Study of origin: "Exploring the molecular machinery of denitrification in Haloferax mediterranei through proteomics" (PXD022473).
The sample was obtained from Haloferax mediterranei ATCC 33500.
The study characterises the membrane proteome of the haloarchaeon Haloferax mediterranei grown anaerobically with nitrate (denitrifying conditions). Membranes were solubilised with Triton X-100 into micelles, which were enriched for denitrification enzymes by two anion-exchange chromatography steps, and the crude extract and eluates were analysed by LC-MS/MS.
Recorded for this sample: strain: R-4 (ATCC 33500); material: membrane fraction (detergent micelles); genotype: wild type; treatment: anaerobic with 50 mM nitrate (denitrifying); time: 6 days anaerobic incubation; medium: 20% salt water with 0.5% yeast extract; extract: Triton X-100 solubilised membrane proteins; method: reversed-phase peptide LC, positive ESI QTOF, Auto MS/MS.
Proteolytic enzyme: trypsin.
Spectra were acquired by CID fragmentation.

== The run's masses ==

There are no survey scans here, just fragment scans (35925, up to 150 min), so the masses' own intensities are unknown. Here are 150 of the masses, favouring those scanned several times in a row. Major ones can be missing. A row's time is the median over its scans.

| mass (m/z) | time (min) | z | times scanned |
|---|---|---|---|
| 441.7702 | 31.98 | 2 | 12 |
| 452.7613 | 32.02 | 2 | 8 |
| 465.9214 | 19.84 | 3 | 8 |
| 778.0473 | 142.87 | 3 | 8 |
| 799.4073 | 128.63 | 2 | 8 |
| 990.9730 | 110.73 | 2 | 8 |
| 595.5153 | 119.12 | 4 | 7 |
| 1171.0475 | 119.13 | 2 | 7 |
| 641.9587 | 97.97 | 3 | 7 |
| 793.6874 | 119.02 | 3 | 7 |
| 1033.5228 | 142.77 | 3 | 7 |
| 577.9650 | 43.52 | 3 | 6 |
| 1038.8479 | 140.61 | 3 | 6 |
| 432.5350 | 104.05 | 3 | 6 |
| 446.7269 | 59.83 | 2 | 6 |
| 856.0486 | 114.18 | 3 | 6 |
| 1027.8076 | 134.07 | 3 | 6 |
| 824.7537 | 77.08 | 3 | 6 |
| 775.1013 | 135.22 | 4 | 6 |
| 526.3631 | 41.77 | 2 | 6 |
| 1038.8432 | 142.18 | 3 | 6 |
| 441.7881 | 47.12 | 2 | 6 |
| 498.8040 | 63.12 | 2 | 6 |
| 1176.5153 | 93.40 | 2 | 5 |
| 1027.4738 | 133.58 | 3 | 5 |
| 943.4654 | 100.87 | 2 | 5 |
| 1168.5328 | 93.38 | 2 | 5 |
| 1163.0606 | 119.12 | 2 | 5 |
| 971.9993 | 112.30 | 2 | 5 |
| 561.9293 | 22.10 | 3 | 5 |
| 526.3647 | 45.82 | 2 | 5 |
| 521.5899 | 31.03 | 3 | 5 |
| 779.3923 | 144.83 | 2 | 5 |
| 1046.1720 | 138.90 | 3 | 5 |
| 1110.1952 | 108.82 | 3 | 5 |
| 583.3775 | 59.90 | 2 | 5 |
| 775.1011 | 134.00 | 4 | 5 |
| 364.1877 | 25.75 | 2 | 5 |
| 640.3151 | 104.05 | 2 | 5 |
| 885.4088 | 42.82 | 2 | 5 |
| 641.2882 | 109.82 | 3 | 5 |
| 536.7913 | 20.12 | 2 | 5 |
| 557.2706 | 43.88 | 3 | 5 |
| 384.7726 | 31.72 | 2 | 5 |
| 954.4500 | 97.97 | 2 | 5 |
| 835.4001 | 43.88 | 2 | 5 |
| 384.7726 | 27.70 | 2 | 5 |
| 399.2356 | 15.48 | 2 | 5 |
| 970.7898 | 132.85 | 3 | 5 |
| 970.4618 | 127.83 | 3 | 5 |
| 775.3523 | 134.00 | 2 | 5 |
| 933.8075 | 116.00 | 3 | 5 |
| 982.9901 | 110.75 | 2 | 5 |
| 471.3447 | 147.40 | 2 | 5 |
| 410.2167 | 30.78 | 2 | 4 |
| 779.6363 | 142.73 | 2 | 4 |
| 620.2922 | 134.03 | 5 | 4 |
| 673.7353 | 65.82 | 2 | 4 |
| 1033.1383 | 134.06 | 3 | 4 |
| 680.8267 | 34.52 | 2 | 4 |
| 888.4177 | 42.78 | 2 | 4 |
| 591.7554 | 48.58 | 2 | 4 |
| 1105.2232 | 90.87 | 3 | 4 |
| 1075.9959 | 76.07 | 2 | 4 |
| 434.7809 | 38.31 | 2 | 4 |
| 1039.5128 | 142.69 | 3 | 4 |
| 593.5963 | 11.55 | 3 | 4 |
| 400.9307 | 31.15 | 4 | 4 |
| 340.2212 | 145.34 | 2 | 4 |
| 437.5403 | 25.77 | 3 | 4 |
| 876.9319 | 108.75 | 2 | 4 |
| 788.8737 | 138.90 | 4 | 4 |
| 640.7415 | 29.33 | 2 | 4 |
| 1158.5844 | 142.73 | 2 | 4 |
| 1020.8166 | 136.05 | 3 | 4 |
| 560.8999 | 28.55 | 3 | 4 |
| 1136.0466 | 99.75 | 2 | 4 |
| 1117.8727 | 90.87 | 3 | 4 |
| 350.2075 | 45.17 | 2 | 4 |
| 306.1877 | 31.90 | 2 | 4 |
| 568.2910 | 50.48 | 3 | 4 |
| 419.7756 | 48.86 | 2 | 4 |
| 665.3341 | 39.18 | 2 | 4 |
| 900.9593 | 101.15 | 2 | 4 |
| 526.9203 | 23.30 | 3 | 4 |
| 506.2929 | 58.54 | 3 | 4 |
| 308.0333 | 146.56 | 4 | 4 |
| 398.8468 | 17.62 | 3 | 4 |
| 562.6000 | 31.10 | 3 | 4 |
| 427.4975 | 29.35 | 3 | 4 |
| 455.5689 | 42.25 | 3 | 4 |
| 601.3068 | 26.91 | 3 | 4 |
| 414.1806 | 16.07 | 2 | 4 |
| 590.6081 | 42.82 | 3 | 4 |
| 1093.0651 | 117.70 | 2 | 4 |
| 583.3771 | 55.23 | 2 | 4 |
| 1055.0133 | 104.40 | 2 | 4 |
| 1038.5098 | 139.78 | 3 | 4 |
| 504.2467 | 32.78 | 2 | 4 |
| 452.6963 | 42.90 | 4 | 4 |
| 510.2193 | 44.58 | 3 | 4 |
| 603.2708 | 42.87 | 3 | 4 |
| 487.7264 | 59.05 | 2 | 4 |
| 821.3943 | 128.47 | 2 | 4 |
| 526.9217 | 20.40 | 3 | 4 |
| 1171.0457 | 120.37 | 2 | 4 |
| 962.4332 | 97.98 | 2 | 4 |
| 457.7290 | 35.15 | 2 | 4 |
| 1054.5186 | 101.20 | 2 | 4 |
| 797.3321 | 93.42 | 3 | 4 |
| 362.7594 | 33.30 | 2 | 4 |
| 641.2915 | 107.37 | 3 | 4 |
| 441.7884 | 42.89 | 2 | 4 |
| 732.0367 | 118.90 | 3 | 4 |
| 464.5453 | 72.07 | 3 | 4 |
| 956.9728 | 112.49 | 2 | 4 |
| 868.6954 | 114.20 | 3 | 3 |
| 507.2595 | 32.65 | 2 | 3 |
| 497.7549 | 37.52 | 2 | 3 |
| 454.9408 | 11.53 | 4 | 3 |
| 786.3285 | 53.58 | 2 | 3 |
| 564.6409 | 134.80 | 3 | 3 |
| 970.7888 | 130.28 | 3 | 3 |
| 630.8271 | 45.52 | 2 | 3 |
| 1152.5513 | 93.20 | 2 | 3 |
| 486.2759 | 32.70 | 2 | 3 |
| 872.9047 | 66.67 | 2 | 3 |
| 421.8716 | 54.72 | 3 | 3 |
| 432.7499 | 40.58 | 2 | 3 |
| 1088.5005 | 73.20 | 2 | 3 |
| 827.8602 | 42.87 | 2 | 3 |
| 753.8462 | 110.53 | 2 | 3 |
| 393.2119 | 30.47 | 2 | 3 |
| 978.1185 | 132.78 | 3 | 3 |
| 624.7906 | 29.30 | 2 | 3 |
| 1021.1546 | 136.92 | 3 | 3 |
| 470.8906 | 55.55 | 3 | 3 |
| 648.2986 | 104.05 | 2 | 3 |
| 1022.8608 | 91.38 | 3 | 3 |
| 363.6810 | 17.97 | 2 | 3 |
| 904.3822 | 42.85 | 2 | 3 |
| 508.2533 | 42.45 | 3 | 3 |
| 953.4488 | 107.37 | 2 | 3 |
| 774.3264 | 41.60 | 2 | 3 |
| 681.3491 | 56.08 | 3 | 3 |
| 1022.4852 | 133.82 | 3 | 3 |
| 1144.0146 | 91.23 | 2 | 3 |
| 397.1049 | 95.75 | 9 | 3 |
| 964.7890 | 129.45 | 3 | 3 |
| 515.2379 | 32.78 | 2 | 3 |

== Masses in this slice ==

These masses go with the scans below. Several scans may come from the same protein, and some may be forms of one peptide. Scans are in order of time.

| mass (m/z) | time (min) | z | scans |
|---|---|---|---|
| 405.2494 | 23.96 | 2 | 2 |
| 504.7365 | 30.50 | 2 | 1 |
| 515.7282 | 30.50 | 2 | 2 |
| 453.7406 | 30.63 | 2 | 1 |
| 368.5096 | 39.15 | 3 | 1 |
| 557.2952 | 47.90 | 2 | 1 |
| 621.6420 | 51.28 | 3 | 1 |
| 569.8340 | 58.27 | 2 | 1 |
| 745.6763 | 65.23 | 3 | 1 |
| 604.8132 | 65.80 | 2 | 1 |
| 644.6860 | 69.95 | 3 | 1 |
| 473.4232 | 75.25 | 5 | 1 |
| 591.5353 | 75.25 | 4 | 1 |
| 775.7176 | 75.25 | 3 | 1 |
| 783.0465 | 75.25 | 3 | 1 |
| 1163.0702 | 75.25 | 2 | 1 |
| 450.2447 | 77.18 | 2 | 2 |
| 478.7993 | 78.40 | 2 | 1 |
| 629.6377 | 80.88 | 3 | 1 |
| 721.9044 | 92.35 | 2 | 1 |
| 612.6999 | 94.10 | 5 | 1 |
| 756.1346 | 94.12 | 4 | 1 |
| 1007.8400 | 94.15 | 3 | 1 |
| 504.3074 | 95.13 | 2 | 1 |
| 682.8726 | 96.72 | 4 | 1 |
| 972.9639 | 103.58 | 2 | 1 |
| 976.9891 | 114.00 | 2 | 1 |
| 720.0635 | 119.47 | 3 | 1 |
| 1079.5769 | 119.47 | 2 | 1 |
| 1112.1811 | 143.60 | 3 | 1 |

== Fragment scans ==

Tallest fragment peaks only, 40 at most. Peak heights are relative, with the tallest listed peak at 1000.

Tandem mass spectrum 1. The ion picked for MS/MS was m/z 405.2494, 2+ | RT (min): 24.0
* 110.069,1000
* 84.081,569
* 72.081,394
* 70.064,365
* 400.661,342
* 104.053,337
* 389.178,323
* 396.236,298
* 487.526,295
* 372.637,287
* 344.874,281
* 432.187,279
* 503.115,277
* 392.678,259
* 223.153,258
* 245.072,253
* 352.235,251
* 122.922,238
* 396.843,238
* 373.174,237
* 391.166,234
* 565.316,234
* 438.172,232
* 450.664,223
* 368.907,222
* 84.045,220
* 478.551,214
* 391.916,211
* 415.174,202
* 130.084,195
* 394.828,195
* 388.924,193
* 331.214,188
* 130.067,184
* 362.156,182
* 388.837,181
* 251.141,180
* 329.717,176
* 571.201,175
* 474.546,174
Identified fragments:
m/z 130.084: y1-NH3
m/z 223.153: a2
m/z 396.236: p-H2O^2
m/z 72.081: imm V
m/z 84.045: imm E-H2O
m/z 84.081: imm K-NH3
m/z 110.069: imm H
Proposed peptide: HIEAIVK, probability 0.60
From: Ribose 1,5-bisphosphate isomerase (HFX_0963, I3R372), if the peptide is right

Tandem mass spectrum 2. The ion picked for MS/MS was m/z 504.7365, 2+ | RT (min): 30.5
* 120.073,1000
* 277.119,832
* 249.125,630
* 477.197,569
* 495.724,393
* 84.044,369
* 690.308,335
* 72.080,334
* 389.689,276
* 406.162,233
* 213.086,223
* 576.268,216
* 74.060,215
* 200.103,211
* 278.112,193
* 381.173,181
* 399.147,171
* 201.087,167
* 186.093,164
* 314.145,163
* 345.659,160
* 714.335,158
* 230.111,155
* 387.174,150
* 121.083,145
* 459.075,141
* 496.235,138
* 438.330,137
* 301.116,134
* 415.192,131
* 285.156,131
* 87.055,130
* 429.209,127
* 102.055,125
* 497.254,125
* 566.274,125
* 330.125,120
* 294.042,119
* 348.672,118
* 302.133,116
Identified fragments:
m/z 277.119: b2
m/z 406.162: b3
m/z 477.197: b4
m/z 576.268: b5
m/z 690.308: b6
m/z 102.055: y1-H2O
m/z 230.111: y2-H2O
m/z 302.133: y3-NH3
m/z 415.192: y4-H2O
m/z 249.125: a2
m/z 200.103: internal-AQ
m/z 201.087: internal-EA
m/z 285.156: internal-AVN
m/z 314.145: internal-NAQ
m/z 72.080: imm V
m/z 74.060: imm T
m/z 84.044: imm E-H2O
m/z 87.055: imm N
Proposed peptide: FEEAVNAQT, probability 0.98
From: ATP synthase subunit H (atpH, I3R1C5)

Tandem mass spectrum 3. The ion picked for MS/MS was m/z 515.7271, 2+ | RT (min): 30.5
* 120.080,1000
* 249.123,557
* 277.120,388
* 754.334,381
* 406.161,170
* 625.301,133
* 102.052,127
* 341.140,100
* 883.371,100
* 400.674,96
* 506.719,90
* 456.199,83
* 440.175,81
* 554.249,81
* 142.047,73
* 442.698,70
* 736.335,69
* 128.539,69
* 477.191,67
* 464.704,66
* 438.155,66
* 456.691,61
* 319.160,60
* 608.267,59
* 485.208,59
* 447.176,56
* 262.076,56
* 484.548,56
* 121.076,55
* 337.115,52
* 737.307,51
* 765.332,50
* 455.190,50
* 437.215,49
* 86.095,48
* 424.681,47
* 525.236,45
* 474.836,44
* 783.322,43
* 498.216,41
Identified fragments: no assignments
Proposed peptide: unknown

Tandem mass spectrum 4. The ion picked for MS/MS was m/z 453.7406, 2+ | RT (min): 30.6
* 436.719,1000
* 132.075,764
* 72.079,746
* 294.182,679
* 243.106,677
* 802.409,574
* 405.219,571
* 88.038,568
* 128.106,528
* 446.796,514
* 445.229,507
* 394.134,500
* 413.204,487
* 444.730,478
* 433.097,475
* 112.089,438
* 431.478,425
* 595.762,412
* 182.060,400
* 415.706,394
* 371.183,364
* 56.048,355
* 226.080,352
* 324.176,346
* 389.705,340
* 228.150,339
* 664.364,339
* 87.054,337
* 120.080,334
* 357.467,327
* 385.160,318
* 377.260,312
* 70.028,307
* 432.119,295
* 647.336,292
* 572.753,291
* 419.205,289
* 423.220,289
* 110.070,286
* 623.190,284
Identified fragments:
m/z 294.182: y2
m/z 423.220: y3
m/z 664.364: y5
m/z 243.106: b2
m/z 405.219: y3-H2O
m/z 647.336: y5-NH3
m/z 324.176: y5-NH3^2
m/z 226.080: b2-NH3
m/z 87.054: a1
m/z 444.730: p-H2O^2
m/z 445.229: p-NH3^2
m/z 120.080: imm F
Proposed peptide: NQQLEFK, probability 0.85
From: Uncharacterized protein (HFX_0114, I3R0U6)

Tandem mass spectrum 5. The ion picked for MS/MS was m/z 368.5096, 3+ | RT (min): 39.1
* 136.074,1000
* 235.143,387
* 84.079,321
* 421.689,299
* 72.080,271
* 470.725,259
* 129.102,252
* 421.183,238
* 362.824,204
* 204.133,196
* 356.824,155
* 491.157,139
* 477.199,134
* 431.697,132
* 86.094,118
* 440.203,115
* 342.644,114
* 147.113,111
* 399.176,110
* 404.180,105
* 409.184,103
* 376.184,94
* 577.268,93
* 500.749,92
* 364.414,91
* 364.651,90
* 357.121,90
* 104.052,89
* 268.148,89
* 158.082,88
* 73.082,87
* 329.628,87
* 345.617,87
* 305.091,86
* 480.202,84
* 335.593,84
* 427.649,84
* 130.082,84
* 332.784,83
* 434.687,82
Identified fragments: no assignments
Proposed peptide: none found

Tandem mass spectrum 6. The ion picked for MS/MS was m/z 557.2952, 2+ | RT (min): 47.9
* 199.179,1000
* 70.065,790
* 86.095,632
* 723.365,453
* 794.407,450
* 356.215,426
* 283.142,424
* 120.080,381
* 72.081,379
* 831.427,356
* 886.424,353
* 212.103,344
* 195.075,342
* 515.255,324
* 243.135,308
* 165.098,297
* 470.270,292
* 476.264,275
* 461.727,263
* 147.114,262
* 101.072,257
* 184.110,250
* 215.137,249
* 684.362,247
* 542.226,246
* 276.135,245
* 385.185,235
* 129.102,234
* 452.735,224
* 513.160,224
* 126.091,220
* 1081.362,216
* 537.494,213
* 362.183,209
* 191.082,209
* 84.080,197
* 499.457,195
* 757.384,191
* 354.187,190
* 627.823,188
Identified fragments:
m/z 470.270: y4
m/z 684.362: y6
m/z 831.427: y7
m/z 212.103: b2
m/z 283.142: b3
m/z 195.075: b2-NH3
m/z 184.110: a2
m/z 70.065: imm P
m/z 72.081: imm V
m/z 120.080: imm F
Proposed peptide: NPAFDVTPPR, probability 0.90
From: Ribose 1,5-bisphosphate isomerase (HFX_0963, I3R372)

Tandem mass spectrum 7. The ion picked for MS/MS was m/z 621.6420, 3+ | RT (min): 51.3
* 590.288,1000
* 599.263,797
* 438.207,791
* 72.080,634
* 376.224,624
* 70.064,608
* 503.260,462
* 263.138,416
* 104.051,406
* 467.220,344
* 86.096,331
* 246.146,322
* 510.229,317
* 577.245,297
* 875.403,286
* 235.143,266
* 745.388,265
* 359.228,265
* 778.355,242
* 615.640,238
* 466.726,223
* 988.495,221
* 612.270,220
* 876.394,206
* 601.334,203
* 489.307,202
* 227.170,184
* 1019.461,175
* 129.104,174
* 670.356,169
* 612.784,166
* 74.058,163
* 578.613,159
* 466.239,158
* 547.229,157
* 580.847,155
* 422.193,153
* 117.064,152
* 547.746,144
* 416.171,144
Identified fragments:
m/z 503.260: y5
m/z 590.288: y6
m/z 778.355: y8
m/z 875.403: y9
m/z 438.207: y9^2
m/z 1019.461: y11
m/z 510.229: y11^2
m/z 745.388: b7
m/z 466.239: b9^2
m/z 988.495: b10
m/z 670.356: b6-H2O
m/z 615.640: p-H2O^3
m/z 601.334: internal-PVTFGV
m/z 70.064: imm P
m/z 72.080: imm V
m/z 104.051: imm M
Proposed peptide: DKPVTFGVSGPGMSGAEAR, probability 0.90
From: 6,7-dimethyl-8-ribityllumazine synthase (ribH, I3R380)

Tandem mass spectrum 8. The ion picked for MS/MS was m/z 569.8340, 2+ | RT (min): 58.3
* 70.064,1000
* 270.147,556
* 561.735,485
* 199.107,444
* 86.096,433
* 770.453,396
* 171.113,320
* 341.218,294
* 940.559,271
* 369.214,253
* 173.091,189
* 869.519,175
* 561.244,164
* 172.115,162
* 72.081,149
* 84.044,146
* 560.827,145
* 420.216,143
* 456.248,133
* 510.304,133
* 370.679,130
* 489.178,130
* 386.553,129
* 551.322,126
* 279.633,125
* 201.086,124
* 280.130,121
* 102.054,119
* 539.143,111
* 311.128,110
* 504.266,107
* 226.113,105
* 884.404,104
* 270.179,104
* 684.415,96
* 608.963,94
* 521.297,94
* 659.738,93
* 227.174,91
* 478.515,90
Identified fragments:
m/z 770.453: y7
m/z 869.519: y8
m/z 940.559: y9
m/z 521.297: y10^2
m/z 199.107: b2
m/z 270.147: b3
m/z 369.214: b4
m/z 456.248: b5
m/z 551.322: b6-H2O
m/z 171.113: a2
m/z 341.218: a4
m/z 560.827: p-H2O^2
m/z 173.091: internal-TA
m/z 70.064: imm P
m/z 72.081: imm V
m/z 86.096: imm L/I
Proposed peptide: PTAVSLPNALR, probability 0.99
From: Ribose 1,5-bisphosphate isomerase (HFX_0963, I3R372)

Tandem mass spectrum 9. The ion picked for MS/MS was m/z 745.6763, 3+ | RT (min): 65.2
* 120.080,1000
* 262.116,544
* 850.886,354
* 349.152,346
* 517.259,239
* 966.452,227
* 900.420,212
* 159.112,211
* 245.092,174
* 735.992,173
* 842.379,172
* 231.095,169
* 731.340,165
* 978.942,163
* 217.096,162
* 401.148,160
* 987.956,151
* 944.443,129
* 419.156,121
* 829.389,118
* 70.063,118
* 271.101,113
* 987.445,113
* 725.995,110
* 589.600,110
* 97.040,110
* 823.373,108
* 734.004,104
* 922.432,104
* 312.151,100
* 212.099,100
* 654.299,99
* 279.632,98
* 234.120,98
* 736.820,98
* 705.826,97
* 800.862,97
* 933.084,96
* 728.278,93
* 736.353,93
Identified fragments:
m/z 850.886: y15^2
m/z 900.420: y16^2
m/z 987.445: y18^2
m/z 262.116: b2
m/z 349.152: b3
m/z 823.373: y8-NH3
m/z 842.379: y15-NH3^2
m/z 978.942: y18-NH3^2
m/z 245.092: b2-NH3
m/z 419.156: b4-NH3
m/z 234.120: a2
m/z 231.095: internal-TE
m/z 120.080: imm F
Proposed peptide: FNSSVTEQMK(+43.01)EAAHDAAAER, probability 0.30
From: 6,7-dimethyl-8-ribityllumazine synthase (ribH, I3R380), if the peptide is right

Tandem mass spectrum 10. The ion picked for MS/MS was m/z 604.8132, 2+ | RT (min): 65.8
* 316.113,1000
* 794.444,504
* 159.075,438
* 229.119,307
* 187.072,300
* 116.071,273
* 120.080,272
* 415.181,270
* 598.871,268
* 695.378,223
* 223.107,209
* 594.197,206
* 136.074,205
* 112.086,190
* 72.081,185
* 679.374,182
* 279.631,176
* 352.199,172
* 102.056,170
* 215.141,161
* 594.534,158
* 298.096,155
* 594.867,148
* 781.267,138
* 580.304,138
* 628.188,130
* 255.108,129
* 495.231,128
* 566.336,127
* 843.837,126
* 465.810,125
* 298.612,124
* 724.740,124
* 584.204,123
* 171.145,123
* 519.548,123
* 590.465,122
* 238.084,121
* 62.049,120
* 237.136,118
Identified fragments:
m/z 116.071: y1
m/z 215.141: y2
m/z 352.199: y3
m/z 566.336: y5
m/z 695.378: y6
m/z 794.444: y7
m/z 187.072: b2
m/z 316.113: b3
m/z 415.181: b4
m/z 159.075: a2
m/z 229.119: internal-EV
m/z 237.136: internal-HV
m/z 72.081: imm V
m/z 102.056: imm E
Proposed peptide: DAEVVETIHVP, probability 0.99
From: 6,7-dimethyl-8-ribityllumazine synthase (ribH, I3R380)

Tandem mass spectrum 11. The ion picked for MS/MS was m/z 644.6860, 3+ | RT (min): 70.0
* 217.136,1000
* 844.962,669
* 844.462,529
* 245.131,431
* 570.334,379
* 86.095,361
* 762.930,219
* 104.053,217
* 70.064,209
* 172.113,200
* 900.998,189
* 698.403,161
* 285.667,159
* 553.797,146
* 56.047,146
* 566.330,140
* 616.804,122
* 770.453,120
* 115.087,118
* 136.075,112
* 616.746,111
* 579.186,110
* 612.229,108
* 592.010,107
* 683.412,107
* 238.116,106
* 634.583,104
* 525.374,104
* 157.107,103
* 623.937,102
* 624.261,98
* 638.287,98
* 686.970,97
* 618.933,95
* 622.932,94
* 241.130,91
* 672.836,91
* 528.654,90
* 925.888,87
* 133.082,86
Identified fragments:
m/z 570.334: y5
m/z 285.667: y5^2
m/z 683.412: y6
m/z 770.453: y7
m/z 698.403: y13^2
m/z 762.930: y14^2
m/z 844.462: y15^2
m/z 900.998: y16^2
m/z 245.131: b2
m/z 638.287: b5
m/z 157.107: y1-H2O
m/z 616.804: b11-NH3^2
m/z 217.136: a2
m/z 70.064: imm P
m/z 86.095: imm L/I
m/z 104.053: imm M
m/z 136.075: imm Y
m/z 844.962: y15^2 13C
Proposed peptide: MLYETRPTAVSLPNALR, probability 0.99
From: Ribose 1,5-bisphosphate isomerase (HFX_0963, I3R372)

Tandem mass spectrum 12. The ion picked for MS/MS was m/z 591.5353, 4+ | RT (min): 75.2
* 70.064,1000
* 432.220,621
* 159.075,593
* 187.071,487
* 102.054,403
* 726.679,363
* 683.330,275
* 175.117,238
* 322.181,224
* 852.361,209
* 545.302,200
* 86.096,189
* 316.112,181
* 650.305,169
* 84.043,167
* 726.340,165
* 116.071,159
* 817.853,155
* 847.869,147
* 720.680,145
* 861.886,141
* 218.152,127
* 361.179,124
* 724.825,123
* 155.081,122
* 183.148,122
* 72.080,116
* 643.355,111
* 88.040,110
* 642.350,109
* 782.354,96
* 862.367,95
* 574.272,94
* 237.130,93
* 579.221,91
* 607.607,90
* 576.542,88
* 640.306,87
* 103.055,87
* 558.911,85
Identified fragments:
m/z 175.117: y1
m/z 361.179: y3
m/z 432.220: y4
m/z 545.302: y5
m/z 642.350: y6
m/z 650.305: y18^3
m/z 683.330: y19^3
m/z 726.340: y20^3
m/z 187.071: b2
m/z 316.112: b3
m/z 817.853: b15^2
m/z 852.361: b16-H2O^2
m/z 88.040: a1
m/z 159.075: a2
m/z 155.081: internal-PG
m/z 70.064: imm P
m/z 72.080: imm V
m/z 84.043: imm E-H2O
m/z 86.096: imm L/I
m/z 102.054: imm E
m/z 726.679: y20^3 13C
Proposed peptide: DAEVVETIHVPGAYDSPLAADR and a potassium ion in place of a proton (+37.956 Da), position not fixed by the fragments, probability 0.40
From: 6,7-dimethyl-8-ribityllumazine synthase (ribH, I3R380), if the peptide is right

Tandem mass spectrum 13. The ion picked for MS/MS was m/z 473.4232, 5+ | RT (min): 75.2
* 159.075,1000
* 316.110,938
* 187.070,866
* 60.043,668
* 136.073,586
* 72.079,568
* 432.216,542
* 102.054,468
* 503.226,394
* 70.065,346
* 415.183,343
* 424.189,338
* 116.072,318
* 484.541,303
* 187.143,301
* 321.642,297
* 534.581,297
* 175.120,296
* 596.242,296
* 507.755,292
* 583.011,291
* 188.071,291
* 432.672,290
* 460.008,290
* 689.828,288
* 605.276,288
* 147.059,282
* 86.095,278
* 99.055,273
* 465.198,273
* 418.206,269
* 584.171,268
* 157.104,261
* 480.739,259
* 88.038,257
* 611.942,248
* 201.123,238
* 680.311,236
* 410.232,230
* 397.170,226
Identified fragments:
m/z 175.120: y1
m/z 432.216: y4
m/z 187.070: b2
m/z 316.110: b3
m/z 415.183: b4
m/z 432.672: y8-H2O^2
m/z 397.170: b4-H2O
m/z 88.038: a1
m/z 159.075: a2
m/z 60.043: imm S
m/z 70.065: imm P
m/z 72.079: imm V
m/z 86.095: imm L/I
m/z 102.054: imm E
m/z 136.073: imm Y
m/z 188.071: b2 13C
Proposed peptide: DAEVVETIHVPGAYDSPLAADR plus a calcium ion in place of two protons (+37.947 Da), site not determined, probability 0.40
From: 6,7-dimethyl-8-ribityllumazine synthase (ribH, I3R380), if the peptide is right

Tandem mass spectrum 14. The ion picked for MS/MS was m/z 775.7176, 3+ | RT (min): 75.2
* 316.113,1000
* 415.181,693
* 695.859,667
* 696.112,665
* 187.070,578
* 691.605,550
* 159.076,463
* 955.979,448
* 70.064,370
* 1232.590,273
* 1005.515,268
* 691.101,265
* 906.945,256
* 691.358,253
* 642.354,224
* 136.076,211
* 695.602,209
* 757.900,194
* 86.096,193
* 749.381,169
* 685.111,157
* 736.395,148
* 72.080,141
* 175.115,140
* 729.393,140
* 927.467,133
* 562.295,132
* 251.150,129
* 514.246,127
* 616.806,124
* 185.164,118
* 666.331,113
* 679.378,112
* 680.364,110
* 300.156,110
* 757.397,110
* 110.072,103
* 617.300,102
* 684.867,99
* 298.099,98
Relative to scan 10, the neutral mass is about 1116.52 Da heavier. Shared peaks include scan 10's b2, b3 and b4. Moved by the same mass: scan 10's y1 to 1232.590 (y12 here).
Identified fragments:
m/z 642.354: y6
m/z 729.393: y7
m/z 1232.590: y12
m/z 666.331: y13^2
m/z 955.979: y18^2
m/z 1005.515: y19^2
m/z 187.070: b2
m/z 316.113: b3
m/z 415.181: b4
m/z 514.246: b5
m/z 298.099: b3-H2O
m/z 159.076: a2
m/z 251.150: internal-IH
m/z 300.156: internal-AEV
m/z 70.064: imm P
m/z 72.080: imm V
m/z 86.096: imm L/I
m/z 110.072: imm H
m/z 136.076: imm Y
Proposed peptide: DAEVVETIHVPGAYDSPLAADR, probability 0.90
From: 6,7-dimethyl-8-ribityllumazine synthase (ribH, I3R380)

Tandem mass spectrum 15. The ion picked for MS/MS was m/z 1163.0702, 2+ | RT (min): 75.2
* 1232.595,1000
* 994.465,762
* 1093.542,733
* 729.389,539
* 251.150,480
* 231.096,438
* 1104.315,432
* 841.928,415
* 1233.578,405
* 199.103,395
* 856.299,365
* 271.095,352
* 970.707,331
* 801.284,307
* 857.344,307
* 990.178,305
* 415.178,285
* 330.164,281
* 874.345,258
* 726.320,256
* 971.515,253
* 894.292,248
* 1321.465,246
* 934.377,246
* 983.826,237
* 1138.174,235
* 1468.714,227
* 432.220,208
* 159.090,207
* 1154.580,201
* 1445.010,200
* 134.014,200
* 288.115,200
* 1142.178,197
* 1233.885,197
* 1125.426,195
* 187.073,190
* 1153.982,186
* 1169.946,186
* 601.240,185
The same neutral mass as scan 14, at another charge and at about the same time. Shared peaks include that scan's b2, b4, y7 and y12.
Identified fragments:
m/z 432.220: y4
m/z 729.389: y7
m/z 1232.595: y12
m/z 1468.714: y14
m/z 841.928: y16^2
m/z 187.073: b2
m/z 415.178: b4
m/z 994.465: b9
m/z 1093.542: b10
m/z 726.320: b7-H2O
m/z 288.115: a3
m/z 1154.580: p-NH3^2
m/z 330.164: internal-VET
Proposed peptide: DAEVVETIHVPGAYDSPLAADR, probability 0.90
From: 6,7-dimethyl-8-ribityllumazine synthase (ribH, I3R380)

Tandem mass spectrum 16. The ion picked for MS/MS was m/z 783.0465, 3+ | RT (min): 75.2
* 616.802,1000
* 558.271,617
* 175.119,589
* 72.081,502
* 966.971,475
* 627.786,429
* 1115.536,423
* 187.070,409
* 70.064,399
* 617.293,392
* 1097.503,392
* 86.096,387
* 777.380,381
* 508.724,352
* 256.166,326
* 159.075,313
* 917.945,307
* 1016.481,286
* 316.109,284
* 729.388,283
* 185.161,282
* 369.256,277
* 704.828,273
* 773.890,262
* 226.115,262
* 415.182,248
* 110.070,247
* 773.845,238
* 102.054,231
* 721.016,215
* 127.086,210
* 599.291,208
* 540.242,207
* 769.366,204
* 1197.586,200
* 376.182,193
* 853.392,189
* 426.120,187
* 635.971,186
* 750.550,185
Identified fragments:
m/z 175.119: y1
m/z 729.388: y7
m/z 616.802: y12^2
m/z 966.971: y18^2
m/z 187.070: b2
m/z 316.109: b3
m/z 415.182: b4
m/z 1016.481: b9
m/z 1115.536: b10
m/z 558.271: b10^2
m/z 853.392: b16^2
m/z 1097.503: b10-H2O
m/z 159.075: a2
m/z 777.380: p-NH3^3
m/z 256.166: internal-LAA
m/z 70.064: imm P
m/z 72.081: imm V
m/z 86.096: imm L/I
m/z 102.054: imm E
m/z 110.070: imm H
Proposed peptide: DAEVVETIHVPGAYDSPLAADR and a sodium ion in place of a proton (+21.982 Da), position not fixed by the fragments, probability 0.40
From: 6,7-dimethyl-8-ribityllumazine synthase (ribH, I3R380), if the peptide is right

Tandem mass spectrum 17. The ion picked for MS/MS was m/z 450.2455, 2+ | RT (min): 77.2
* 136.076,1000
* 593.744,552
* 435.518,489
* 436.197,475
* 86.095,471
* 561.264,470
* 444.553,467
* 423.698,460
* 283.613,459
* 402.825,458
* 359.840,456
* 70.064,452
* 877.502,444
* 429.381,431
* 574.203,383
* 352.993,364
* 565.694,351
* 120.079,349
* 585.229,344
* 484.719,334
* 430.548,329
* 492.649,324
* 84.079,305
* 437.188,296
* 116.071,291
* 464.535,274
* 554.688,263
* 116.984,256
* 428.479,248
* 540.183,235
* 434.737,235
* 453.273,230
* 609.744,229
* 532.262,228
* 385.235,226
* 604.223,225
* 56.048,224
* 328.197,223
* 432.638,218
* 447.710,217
Identified fragments: no assignments
Proposed peptide: unidentified

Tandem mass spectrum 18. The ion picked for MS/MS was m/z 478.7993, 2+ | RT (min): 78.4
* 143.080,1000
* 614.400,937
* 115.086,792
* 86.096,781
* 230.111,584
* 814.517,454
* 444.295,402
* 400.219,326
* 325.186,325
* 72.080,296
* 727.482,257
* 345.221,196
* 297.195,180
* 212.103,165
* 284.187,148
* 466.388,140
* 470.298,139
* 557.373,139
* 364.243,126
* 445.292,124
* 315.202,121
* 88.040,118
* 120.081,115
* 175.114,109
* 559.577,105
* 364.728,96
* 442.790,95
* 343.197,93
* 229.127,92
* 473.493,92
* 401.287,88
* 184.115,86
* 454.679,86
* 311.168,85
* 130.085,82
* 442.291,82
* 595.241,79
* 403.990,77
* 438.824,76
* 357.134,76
Identified fragments:
m/z 345.221: y3
m/z 444.295: y4
m/z 557.373: y5
m/z 614.400: y6
m/z 727.482: y7
m/z 364.243: y7^2
m/z 814.517: y8
m/z 143.080: b1
m/z 230.111: b2
m/z 343.197: b3
m/z 400.219: b4
m/z 229.127: y2-NH3
m/z 212.103: b2-H2O
m/z 325.186: b3-H2O
m/z 115.086: a1
m/z 315.202: a3
m/z 72.080: imm V
m/z 86.096: imm L/I
Proposed peptide: (+43.01)-VSLGLVVAR, probability 0.85
From: 6,7-dimethyl-8-ribityllumazine synthase (ribH, I3R380)

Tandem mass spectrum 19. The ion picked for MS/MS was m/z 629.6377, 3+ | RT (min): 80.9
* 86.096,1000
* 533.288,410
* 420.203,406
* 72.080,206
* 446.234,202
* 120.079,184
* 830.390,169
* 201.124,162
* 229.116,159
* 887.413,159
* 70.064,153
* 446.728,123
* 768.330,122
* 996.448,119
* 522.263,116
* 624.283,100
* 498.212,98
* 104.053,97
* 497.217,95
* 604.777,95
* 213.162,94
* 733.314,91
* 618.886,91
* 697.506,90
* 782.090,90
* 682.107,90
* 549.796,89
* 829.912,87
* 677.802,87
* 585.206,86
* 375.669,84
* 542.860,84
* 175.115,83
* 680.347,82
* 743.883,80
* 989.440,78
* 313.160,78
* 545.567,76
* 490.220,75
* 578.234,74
Identified fragments:
m/z 420.203: y3
m/z 533.288: y4
m/z 680.347: y5
m/z 446.234: y7^2
m/z 743.883: y12^2
m/z 887.413: y15^2
m/z 229.116: b2
m/z 996.448: b9
m/z 677.802: b12^2
m/z 989.440: y8-NH3
m/z 201.124: a2
m/z 497.217: internal-HIMD
m/z 70.064: imm P
m/z 72.080: imm V
m/z 86.096: imm L/I
m/z 104.053: imm M
m/z 120.079: imm F
Proposed peptide: LDGDVHIMDPNFLMNR, probability 0.90
From: Fe3+-hydroxamate ABC transporter substrate-binding protein (HFX_2088, I3R6B9)

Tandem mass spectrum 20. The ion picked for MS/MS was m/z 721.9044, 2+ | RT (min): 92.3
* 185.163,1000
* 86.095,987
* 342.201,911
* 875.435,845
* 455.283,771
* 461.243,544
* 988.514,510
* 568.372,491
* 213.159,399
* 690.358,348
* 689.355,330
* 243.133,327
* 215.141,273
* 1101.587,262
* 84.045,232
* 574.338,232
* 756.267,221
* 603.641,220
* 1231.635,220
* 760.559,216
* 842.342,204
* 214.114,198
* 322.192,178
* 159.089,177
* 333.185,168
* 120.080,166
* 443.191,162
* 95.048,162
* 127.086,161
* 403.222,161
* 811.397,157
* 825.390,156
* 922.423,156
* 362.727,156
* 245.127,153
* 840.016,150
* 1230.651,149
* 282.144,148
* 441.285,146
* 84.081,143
Identified fragments:
m/z 333.185: y3
m/z 461.243: y4
m/z 574.338: y5
m/z 689.355: y6
m/z 875.435: y7
m/z 988.514: y8
m/z 1101.587: y9
m/z 1230.651: y10
m/z 213.159: b2
m/z 342.201: b3
m/z 455.283: b4
m/z 568.372: b5
m/z 185.163: a2
m/z 243.133: internal-EL
m/z 84.045: imm E-H2O
m/z 86.095: imm L/I
m/z 159.089: imm W
Proposed peptide: LVELLWDIQSAR, probability 0.99
From: Cation-transporting ATPase (tpa04, I3R348)

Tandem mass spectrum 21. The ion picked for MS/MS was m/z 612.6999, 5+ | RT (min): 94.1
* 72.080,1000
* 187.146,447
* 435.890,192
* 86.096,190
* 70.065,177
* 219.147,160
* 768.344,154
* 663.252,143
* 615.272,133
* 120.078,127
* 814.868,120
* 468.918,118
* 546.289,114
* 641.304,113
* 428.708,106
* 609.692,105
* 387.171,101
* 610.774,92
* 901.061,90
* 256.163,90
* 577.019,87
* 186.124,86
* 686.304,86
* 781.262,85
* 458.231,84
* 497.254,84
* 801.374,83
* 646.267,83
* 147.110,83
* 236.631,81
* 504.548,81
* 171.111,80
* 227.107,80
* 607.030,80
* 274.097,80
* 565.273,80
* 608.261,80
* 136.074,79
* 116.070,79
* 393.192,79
Identified fragments:
m/z 147.110: y1
m/z 546.289: y6
m/z 615.272: b5
m/z 686.304: b6
m/z 393.192: b7^2
m/z 428.708: b8^2
m/z 458.231: y5-NH3
m/z 768.344: b7-NH3
m/z 256.163: internal-VVG
m/z 72.080: imm V
m/z 86.096: imm L/I
Proposed peptide: RDDIDAVAVVGAIVTGDTNHDEVIADAAAK + a calcium ion in place of two protons (+37.947 Da) (site open), probability 0.40
From: 6,7-dimethyl-8-ribityllumazine synthase (ribH, I3R380), if the peptide is right

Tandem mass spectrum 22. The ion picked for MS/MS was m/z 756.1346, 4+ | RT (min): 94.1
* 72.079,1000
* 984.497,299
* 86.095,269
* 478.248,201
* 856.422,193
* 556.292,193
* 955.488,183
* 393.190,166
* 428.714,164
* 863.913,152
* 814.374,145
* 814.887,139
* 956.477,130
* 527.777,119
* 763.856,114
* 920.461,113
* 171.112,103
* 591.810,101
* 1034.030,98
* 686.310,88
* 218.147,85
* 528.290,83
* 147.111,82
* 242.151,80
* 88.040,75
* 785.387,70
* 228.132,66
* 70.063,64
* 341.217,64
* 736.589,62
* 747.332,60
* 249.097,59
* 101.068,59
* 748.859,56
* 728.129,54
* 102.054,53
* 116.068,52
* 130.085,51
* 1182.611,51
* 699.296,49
Identified fragments:
m/z 147.111: y1
m/z 218.147: y2
m/z 763.856: y15^2
m/z 814.374: y16^2
m/z 863.913: y17^2
m/z 920.461: y18^2
m/z 984.497: y20^2
m/z 1034.030: y21^2
m/z 686.310: b6
m/z 785.387: b7
m/z 393.190: b7^2
m/z 856.422: b8
m/z 428.714: b8^2
m/z 955.488: b9
m/z 478.248: b9^2
m/z 527.777: b10^2
m/z 556.292: b11^2
m/z 1182.611: b12
m/z 591.810: b12^2
m/z 130.085: y1-NH3
m/z 171.112: internal-AV
m/z 242.151: internal-AVA
m/z 341.217: internal-AVAV
m/z 72.079: imm V
m/z 86.095: imm L/I
m/z 88.040: imm D
m/z 102.054: imm E
Proposed peptide: RDDIDAVAVVGAIVTGDTNHDEVIADAAAK, probability 0.90
From: 6,7-dimethyl-8-ribityllumazine synthase (ribH, I3R380)

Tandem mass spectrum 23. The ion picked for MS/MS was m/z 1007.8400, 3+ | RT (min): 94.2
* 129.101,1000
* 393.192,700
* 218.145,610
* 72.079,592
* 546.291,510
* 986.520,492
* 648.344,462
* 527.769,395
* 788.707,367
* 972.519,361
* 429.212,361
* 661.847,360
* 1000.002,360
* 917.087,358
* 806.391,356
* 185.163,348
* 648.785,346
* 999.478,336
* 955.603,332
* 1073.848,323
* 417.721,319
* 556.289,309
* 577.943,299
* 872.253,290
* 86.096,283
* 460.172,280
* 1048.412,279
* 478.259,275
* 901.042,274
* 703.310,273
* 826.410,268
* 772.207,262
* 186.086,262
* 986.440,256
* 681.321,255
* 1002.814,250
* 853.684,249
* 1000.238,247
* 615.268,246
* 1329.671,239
Identified fragments:
m/z 546.291: y6
m/z 615.268: b5
m/z 393.192: b7^2
m/z 556.289: b11^2
m/z 648.344: b13^2
m/z 129.101: y1-H2O
m/z 72.079: imm V
m/z 86.096: imm L/I
Proposed peptide: RDDIDAVAVVGAIVTGDTNHDEVIADAAAK, probability 0.60
From: 6,7-dimethyl-8-ribityllumazine synthase (ribH, I3R380), if the peptide is right

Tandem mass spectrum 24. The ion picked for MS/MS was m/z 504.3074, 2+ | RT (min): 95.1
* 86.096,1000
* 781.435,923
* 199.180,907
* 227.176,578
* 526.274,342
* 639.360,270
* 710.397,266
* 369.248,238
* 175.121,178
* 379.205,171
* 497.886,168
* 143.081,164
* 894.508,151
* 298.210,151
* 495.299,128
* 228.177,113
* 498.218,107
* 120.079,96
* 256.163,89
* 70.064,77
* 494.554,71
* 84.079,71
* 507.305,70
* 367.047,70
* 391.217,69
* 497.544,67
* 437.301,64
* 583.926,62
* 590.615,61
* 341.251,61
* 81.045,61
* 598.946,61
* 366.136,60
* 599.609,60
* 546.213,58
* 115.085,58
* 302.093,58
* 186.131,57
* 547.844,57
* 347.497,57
Identified fragments:
m/z 175.121: y1
m/z 379.205: y3
m/z 526.274: y4
m/z 639.360: y5
m/z 710.397: y6
m/z 781.435: y7
m/z 391.217: y7^2
m/z 894.508: y8
m/z 227.176: b2
m/z 298.210: b3
m/z 369.248: b4
m/z 199.180: a2
m/z 341.251: a4
m/z 495.299: p-H2O^2
m/z 115.085: internal-AA-CO
m/z 143.081: internal-AA
m/z 256.163: internal-LAA
m/z 86.096: imm L/I
m/z 120.079: imm F
m/z 228.177: b2 13C
Proposed peptide: LLAALFGFR, probability 0.99
From: Uncharacterized protein (HFX_0114, I3R0U6)

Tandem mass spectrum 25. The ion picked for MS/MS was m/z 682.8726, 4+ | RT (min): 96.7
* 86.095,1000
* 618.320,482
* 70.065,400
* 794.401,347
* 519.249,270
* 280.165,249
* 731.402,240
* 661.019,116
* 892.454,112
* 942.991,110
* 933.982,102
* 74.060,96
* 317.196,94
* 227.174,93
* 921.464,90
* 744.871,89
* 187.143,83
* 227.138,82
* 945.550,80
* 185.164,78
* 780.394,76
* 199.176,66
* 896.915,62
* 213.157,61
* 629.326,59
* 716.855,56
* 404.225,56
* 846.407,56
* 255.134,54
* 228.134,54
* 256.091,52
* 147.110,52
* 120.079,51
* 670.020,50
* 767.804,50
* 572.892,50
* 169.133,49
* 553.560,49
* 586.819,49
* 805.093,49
Identified fragments:
m/z 317.196: y3
m/z 404.225: y4
m/z 519.249: y5
m/z 618.320: y6
m/z 731.402: y7
m/z 945.550: y9
m/z 670.020: y19^3
m/z 921.464: b9
m/z 744.871: b14^2
m/z 794.401: b15^2
m/z 892.454: b17^2
m/z 942.991: b18^2
m/z 933.982: b18-H2O^2
m/z 227.174: internal-LI
m/z 70.065: imm P
m/z 74.060: imm T
m/z 86.095: imm L/I
Proposed peptide: LQGHITAEALHEMGVPVTLIVDSAAR, probability 0.90
From: Ribose 1,5-bisphosphate isomerase (HFX_0963, I3R372)

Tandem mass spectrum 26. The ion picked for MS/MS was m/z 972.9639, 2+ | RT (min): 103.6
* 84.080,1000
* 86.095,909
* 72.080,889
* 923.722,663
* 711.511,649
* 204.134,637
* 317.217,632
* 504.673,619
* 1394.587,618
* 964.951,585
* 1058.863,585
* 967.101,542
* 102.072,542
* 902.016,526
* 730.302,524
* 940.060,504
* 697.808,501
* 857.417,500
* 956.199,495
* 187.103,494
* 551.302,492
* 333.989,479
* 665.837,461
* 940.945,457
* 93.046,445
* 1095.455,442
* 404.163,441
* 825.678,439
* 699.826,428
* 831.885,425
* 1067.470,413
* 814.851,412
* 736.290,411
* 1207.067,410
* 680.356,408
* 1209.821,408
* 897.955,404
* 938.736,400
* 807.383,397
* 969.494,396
Identified fragments:
m/z 204.134: y2
m/z 317.217: y3
m/z 680.356: y6
m/z 665.837: y12^2
m/z 1095.455: b10
m/z 1394.587: b13
m/z 697.808: b13^2
m/z 814.851: b15^2
m/z 72.080: imm V
m/z 84.080: imm K-NH3
m/z 86.095: imm L/I
Proposed peptide: VAEAEDHIDDAVEYAIGK, probability 0.35
From: ATP synthase subunit H (atpH, I3R1C5), if the peptide is right

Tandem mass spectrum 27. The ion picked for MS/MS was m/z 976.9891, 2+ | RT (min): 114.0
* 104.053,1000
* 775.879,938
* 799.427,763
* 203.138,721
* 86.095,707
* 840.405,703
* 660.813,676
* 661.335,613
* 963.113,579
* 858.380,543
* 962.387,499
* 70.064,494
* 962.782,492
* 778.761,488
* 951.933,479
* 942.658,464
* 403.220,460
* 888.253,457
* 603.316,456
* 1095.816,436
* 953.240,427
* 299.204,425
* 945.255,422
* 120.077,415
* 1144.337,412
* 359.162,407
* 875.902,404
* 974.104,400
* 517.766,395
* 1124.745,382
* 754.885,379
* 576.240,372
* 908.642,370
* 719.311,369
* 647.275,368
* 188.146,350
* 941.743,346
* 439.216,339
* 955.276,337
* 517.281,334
Identified fragments: no assignments
Proposed peptide: no reliable match

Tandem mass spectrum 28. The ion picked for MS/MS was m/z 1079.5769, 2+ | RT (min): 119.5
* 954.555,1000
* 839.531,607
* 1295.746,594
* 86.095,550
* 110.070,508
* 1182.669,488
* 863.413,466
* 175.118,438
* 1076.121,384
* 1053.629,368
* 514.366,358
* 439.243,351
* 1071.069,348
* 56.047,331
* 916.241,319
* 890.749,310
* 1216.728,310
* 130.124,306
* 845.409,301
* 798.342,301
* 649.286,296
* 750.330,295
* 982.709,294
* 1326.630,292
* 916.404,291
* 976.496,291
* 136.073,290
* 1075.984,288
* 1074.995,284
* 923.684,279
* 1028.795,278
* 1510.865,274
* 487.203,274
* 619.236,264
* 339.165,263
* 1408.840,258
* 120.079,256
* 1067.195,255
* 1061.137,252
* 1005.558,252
Identified fragments:
m/z 175.118: y1
m/z 514.366: y4
m/z 839.531: y7
m/z 954.555: y8
m/z 1053.629: y9
m/z 1182.669: y10
m/z 1295.746: y11
m/z 1408.840: y12
m/z 649.286: b6
m/z 750.330: b7
m/z 863.413: b8
m/z 976.496: b9
m/z 339.165: b4-H2O
m/z 845.409: b8-H2O
m/z 1071.069: p-NH3^2
m/z 86.095: imm L/I
m/z 136.073: imm Y
Proposed peptide: GAIDYETLLEVDPEVLLIR, probability 0.90
From: Fe3+-hydroxamate ABC transporter substrate-binding protein (HFX_2088, I3R6B9)

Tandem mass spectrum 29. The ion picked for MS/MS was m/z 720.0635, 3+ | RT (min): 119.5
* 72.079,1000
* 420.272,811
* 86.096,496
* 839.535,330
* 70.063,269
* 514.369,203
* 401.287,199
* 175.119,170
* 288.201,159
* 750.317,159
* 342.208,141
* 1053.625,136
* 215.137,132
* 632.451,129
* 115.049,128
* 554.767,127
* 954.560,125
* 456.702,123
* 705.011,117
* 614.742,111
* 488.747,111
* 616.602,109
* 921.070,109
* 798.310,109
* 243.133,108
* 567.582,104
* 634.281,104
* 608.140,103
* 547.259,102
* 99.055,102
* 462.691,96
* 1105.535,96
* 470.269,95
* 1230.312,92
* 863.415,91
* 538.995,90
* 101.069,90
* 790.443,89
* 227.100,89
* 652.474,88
Same neutral mass as scan 28, at another charge and at about the same time. Shared peaks include scan 28's b7, b8, y1, y4, y7, y8 and y9.
Identified fragments:
m/z 175.119: y1
m/z 288.201: y2
m/z 401.287: y3
m/z 514.369: y4
m/z 839.535: y7
m/z 420.272: y7^2
m/z 954.560: y8
m/z 1053.625: y9
m/z 750.317: b7
m/z 863.415: b8
m/z 1105.535: b10
m/z 215.137: internal-TL
m/z 243.133: internal-LE
m/z 70.063: imm P
m/z 72.079: imm V
m/z 86.096: imm L/I
Proposed peptide: GAIDYETLLEVDPEVLLIR, probability 0.99
From: Fe3+-hydroxamate ABC transporter substrate-binding protein (HFX_2088, I3R6B9)

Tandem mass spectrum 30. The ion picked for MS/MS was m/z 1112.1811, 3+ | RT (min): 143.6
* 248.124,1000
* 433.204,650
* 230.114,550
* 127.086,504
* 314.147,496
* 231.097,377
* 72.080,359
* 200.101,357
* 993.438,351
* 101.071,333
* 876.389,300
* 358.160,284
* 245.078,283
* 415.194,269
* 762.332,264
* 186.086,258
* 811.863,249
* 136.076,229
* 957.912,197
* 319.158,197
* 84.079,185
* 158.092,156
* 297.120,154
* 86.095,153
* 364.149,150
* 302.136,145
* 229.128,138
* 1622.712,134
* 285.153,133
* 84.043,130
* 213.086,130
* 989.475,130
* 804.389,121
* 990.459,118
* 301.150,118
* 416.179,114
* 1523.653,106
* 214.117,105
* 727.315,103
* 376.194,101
Identified fragments:
m/z 248.124: y2
m/z 319.158: y3
m/z 433.204: y4
m/z 245.078: b2
m/z 358.160: b3
m/z 1523.653: b14
m/z 762.332: b14^2
m/z 1622.712: b15
m/z 811.863: b15^2
m/z 876.389: b16^2
m/z 957.912: b17^2
m/z 993.438: b18^2
m/z 230.114: y2-H2O
m/z 231.097: y2-NH3
m/z 301.150: y3-H2O
m/z 302.136: y3-NH3
m/z 415.194: y4-H2O
m/z 416.179: y4-NH3
m/z 990.459: y9-H2O
m/z 158.092: internal-NA-CO
m/z 186.086: internal-NA
m/z 200.101: internal-AQ
m/z 214.117: internal-VN
m/z 229.128: internal-GK(+43.01)
m/z 314.147: internal-NAQ
m/z 364.149: internal-EYA
m/z 72.080: imm V
m/z 84.043: imm E-H2O
m/z 86.095: imm L/I
m/z 101.071: imm Q
m/z 136.076: imm Y
Proposed peptide: DELVAEAEDHIDDAVEYAIGK(+43.01)FEEAVNAQT, probability 0.40
From: ATP synthase subunit H (atpH, I3R1C5), if the peptide is right

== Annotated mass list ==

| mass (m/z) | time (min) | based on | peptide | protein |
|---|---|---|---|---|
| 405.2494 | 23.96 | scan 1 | HIEAIVK (uncertain) | Ribose 1,5-bisphosphate isomerase (I3R372), if the peptide is right |
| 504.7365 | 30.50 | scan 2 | FEEAVNAQT | atpH |
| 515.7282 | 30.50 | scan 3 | no label | - |
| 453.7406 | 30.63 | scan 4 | NQQLEFK | Uncharacterized protein (I3R0U6) |
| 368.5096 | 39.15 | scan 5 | no label | - |
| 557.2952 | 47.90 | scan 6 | NPAFDVTPPR | Ribose 1,5-bisphosphate isomerase (I3R372) |
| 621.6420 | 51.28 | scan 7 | DKPVTFGVSGPGMSGAEAR | ribH |
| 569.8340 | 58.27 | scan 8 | PTAVSLPNALR | Ribose 1,5-bisphosphate isomerase (I3R372) |
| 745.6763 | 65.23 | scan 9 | FNSSVTEQMK(+43.01)EAAHDAAAER (only a guess) | ribH, if the peptide is right |
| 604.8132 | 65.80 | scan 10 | DAEVVETIHVP | ribH |
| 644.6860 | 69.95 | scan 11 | MLYETRPTAVSLPNALR | Ribose 1,5-bisphosphate isomerase (I3R372) |
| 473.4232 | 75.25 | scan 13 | DAEVVETIHVPGAYDSPLAADR + a calcium ion in place of two protons (+37.947 Da) (site open) (only a guess) | ribH, if the peptide is right |
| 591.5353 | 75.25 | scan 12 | DAEVVETIHVPGAYDSPLAADR and a potassium ion in place of a proton (+37.956 Da), position not fixed by the fragments (only a guess) | ribH, if the peptide is right |
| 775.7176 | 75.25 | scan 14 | DAEVVETIHVPGAYDSPLAADR | ribH |
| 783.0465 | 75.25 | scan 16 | DAEVVETIHVPGAYDSPLAADR + a sodium ion in place of a proton (+21.982 Da) (site open) (only a guess) | ribH, if the peptide is right |
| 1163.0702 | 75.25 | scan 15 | DAEVVETIHVPGAYDSPLAADR | ribH |
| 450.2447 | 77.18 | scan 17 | no label | - |
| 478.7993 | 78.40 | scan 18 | (+43.01)-VSLGLVVAR | ribH |
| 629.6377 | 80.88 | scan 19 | LDGDVHIMDPNFLMNR | Fe3+-hydroxamate ABC transporter substrate-binding protein (I3R6B9) |
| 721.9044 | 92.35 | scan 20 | LVELLWDIQSAR | tpa04 |
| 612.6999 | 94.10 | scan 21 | RDDIDAVAVVGAIVTGDTNHDEVIADAAAK, carrying a calcium ion in place of two protons (+37.947 Da) at an undetermined site (only a guess) | ribH, if the peptide is right |
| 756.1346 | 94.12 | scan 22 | RDDIDAVAVVGAIVTGDTNHDEVIADAAAK | ribH |
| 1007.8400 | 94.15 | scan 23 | RDDIDAVAVVGAIVTGDTNHDEVIADAAAK (uncertain) | ribH, if the peptide is right |
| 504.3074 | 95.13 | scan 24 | LLAALFGFR | Uncharacterized protein (I3R0U6) |
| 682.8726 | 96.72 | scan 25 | LQGHITAEALHEMGVPVTLIVDSAAR | Ribose 1,5-bisphosphate isomerase (I3R372) |
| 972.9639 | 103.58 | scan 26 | VAEAEDHIDDAVEYAIGK (only a guess) | atpH, if the peptide is right |
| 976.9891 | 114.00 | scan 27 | no label | - |
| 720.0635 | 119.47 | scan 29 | GAIDYETLLEVDPEVLLIR | Fe3+-hydroxamate ABC transporter substrate-binding protein (I3R6B9) |
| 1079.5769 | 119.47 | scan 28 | GAIDYETLLEVDPEVLLIR | Fe3+-hydroxamate ABC transporter substrate-binding protein (I3R6B9) |
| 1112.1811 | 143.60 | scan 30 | DELVAEAEDHIDDAVEYAIGK(+43.01)FEEAVNAQT (only a guess) | atpH, if the peptide is right |

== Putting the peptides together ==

- Scans 4 and 24: 2 peptides of Uncharacterized protein (HFX_0114, I3R0U6). These scans cover residues 126-134 and 163-169 of its 201 residues.
- Scans 6, 8, 11 and 25: 4 peptides of Ribose 1,5-bisphosphate isomerase (HFX_0963, I3R372). These scans cover residues 60-76, 160-185 and 272-281 of its 317 residues. Scan 1 may belong here too.
- Scans 7, 10, 14, 15, 18 and 22: 5 peptides of 6,7-dimethyl-8-ribityllumazine synthase (ribH, I3R380). These scans cover residues 2-10, 31-52, 56-85 and 95-113 of its 134 residues. Scans 9, 12, 13, 16, 21 and 23 may belong here too.
- Scans 19, 28 and 29: 2 peptides of Fe3+-hydroxamate ABC transporter substrate-binding protein (HFX_2088, I3R6B9). These scans cover residues 139-154 and 287-305 of its 385 residues.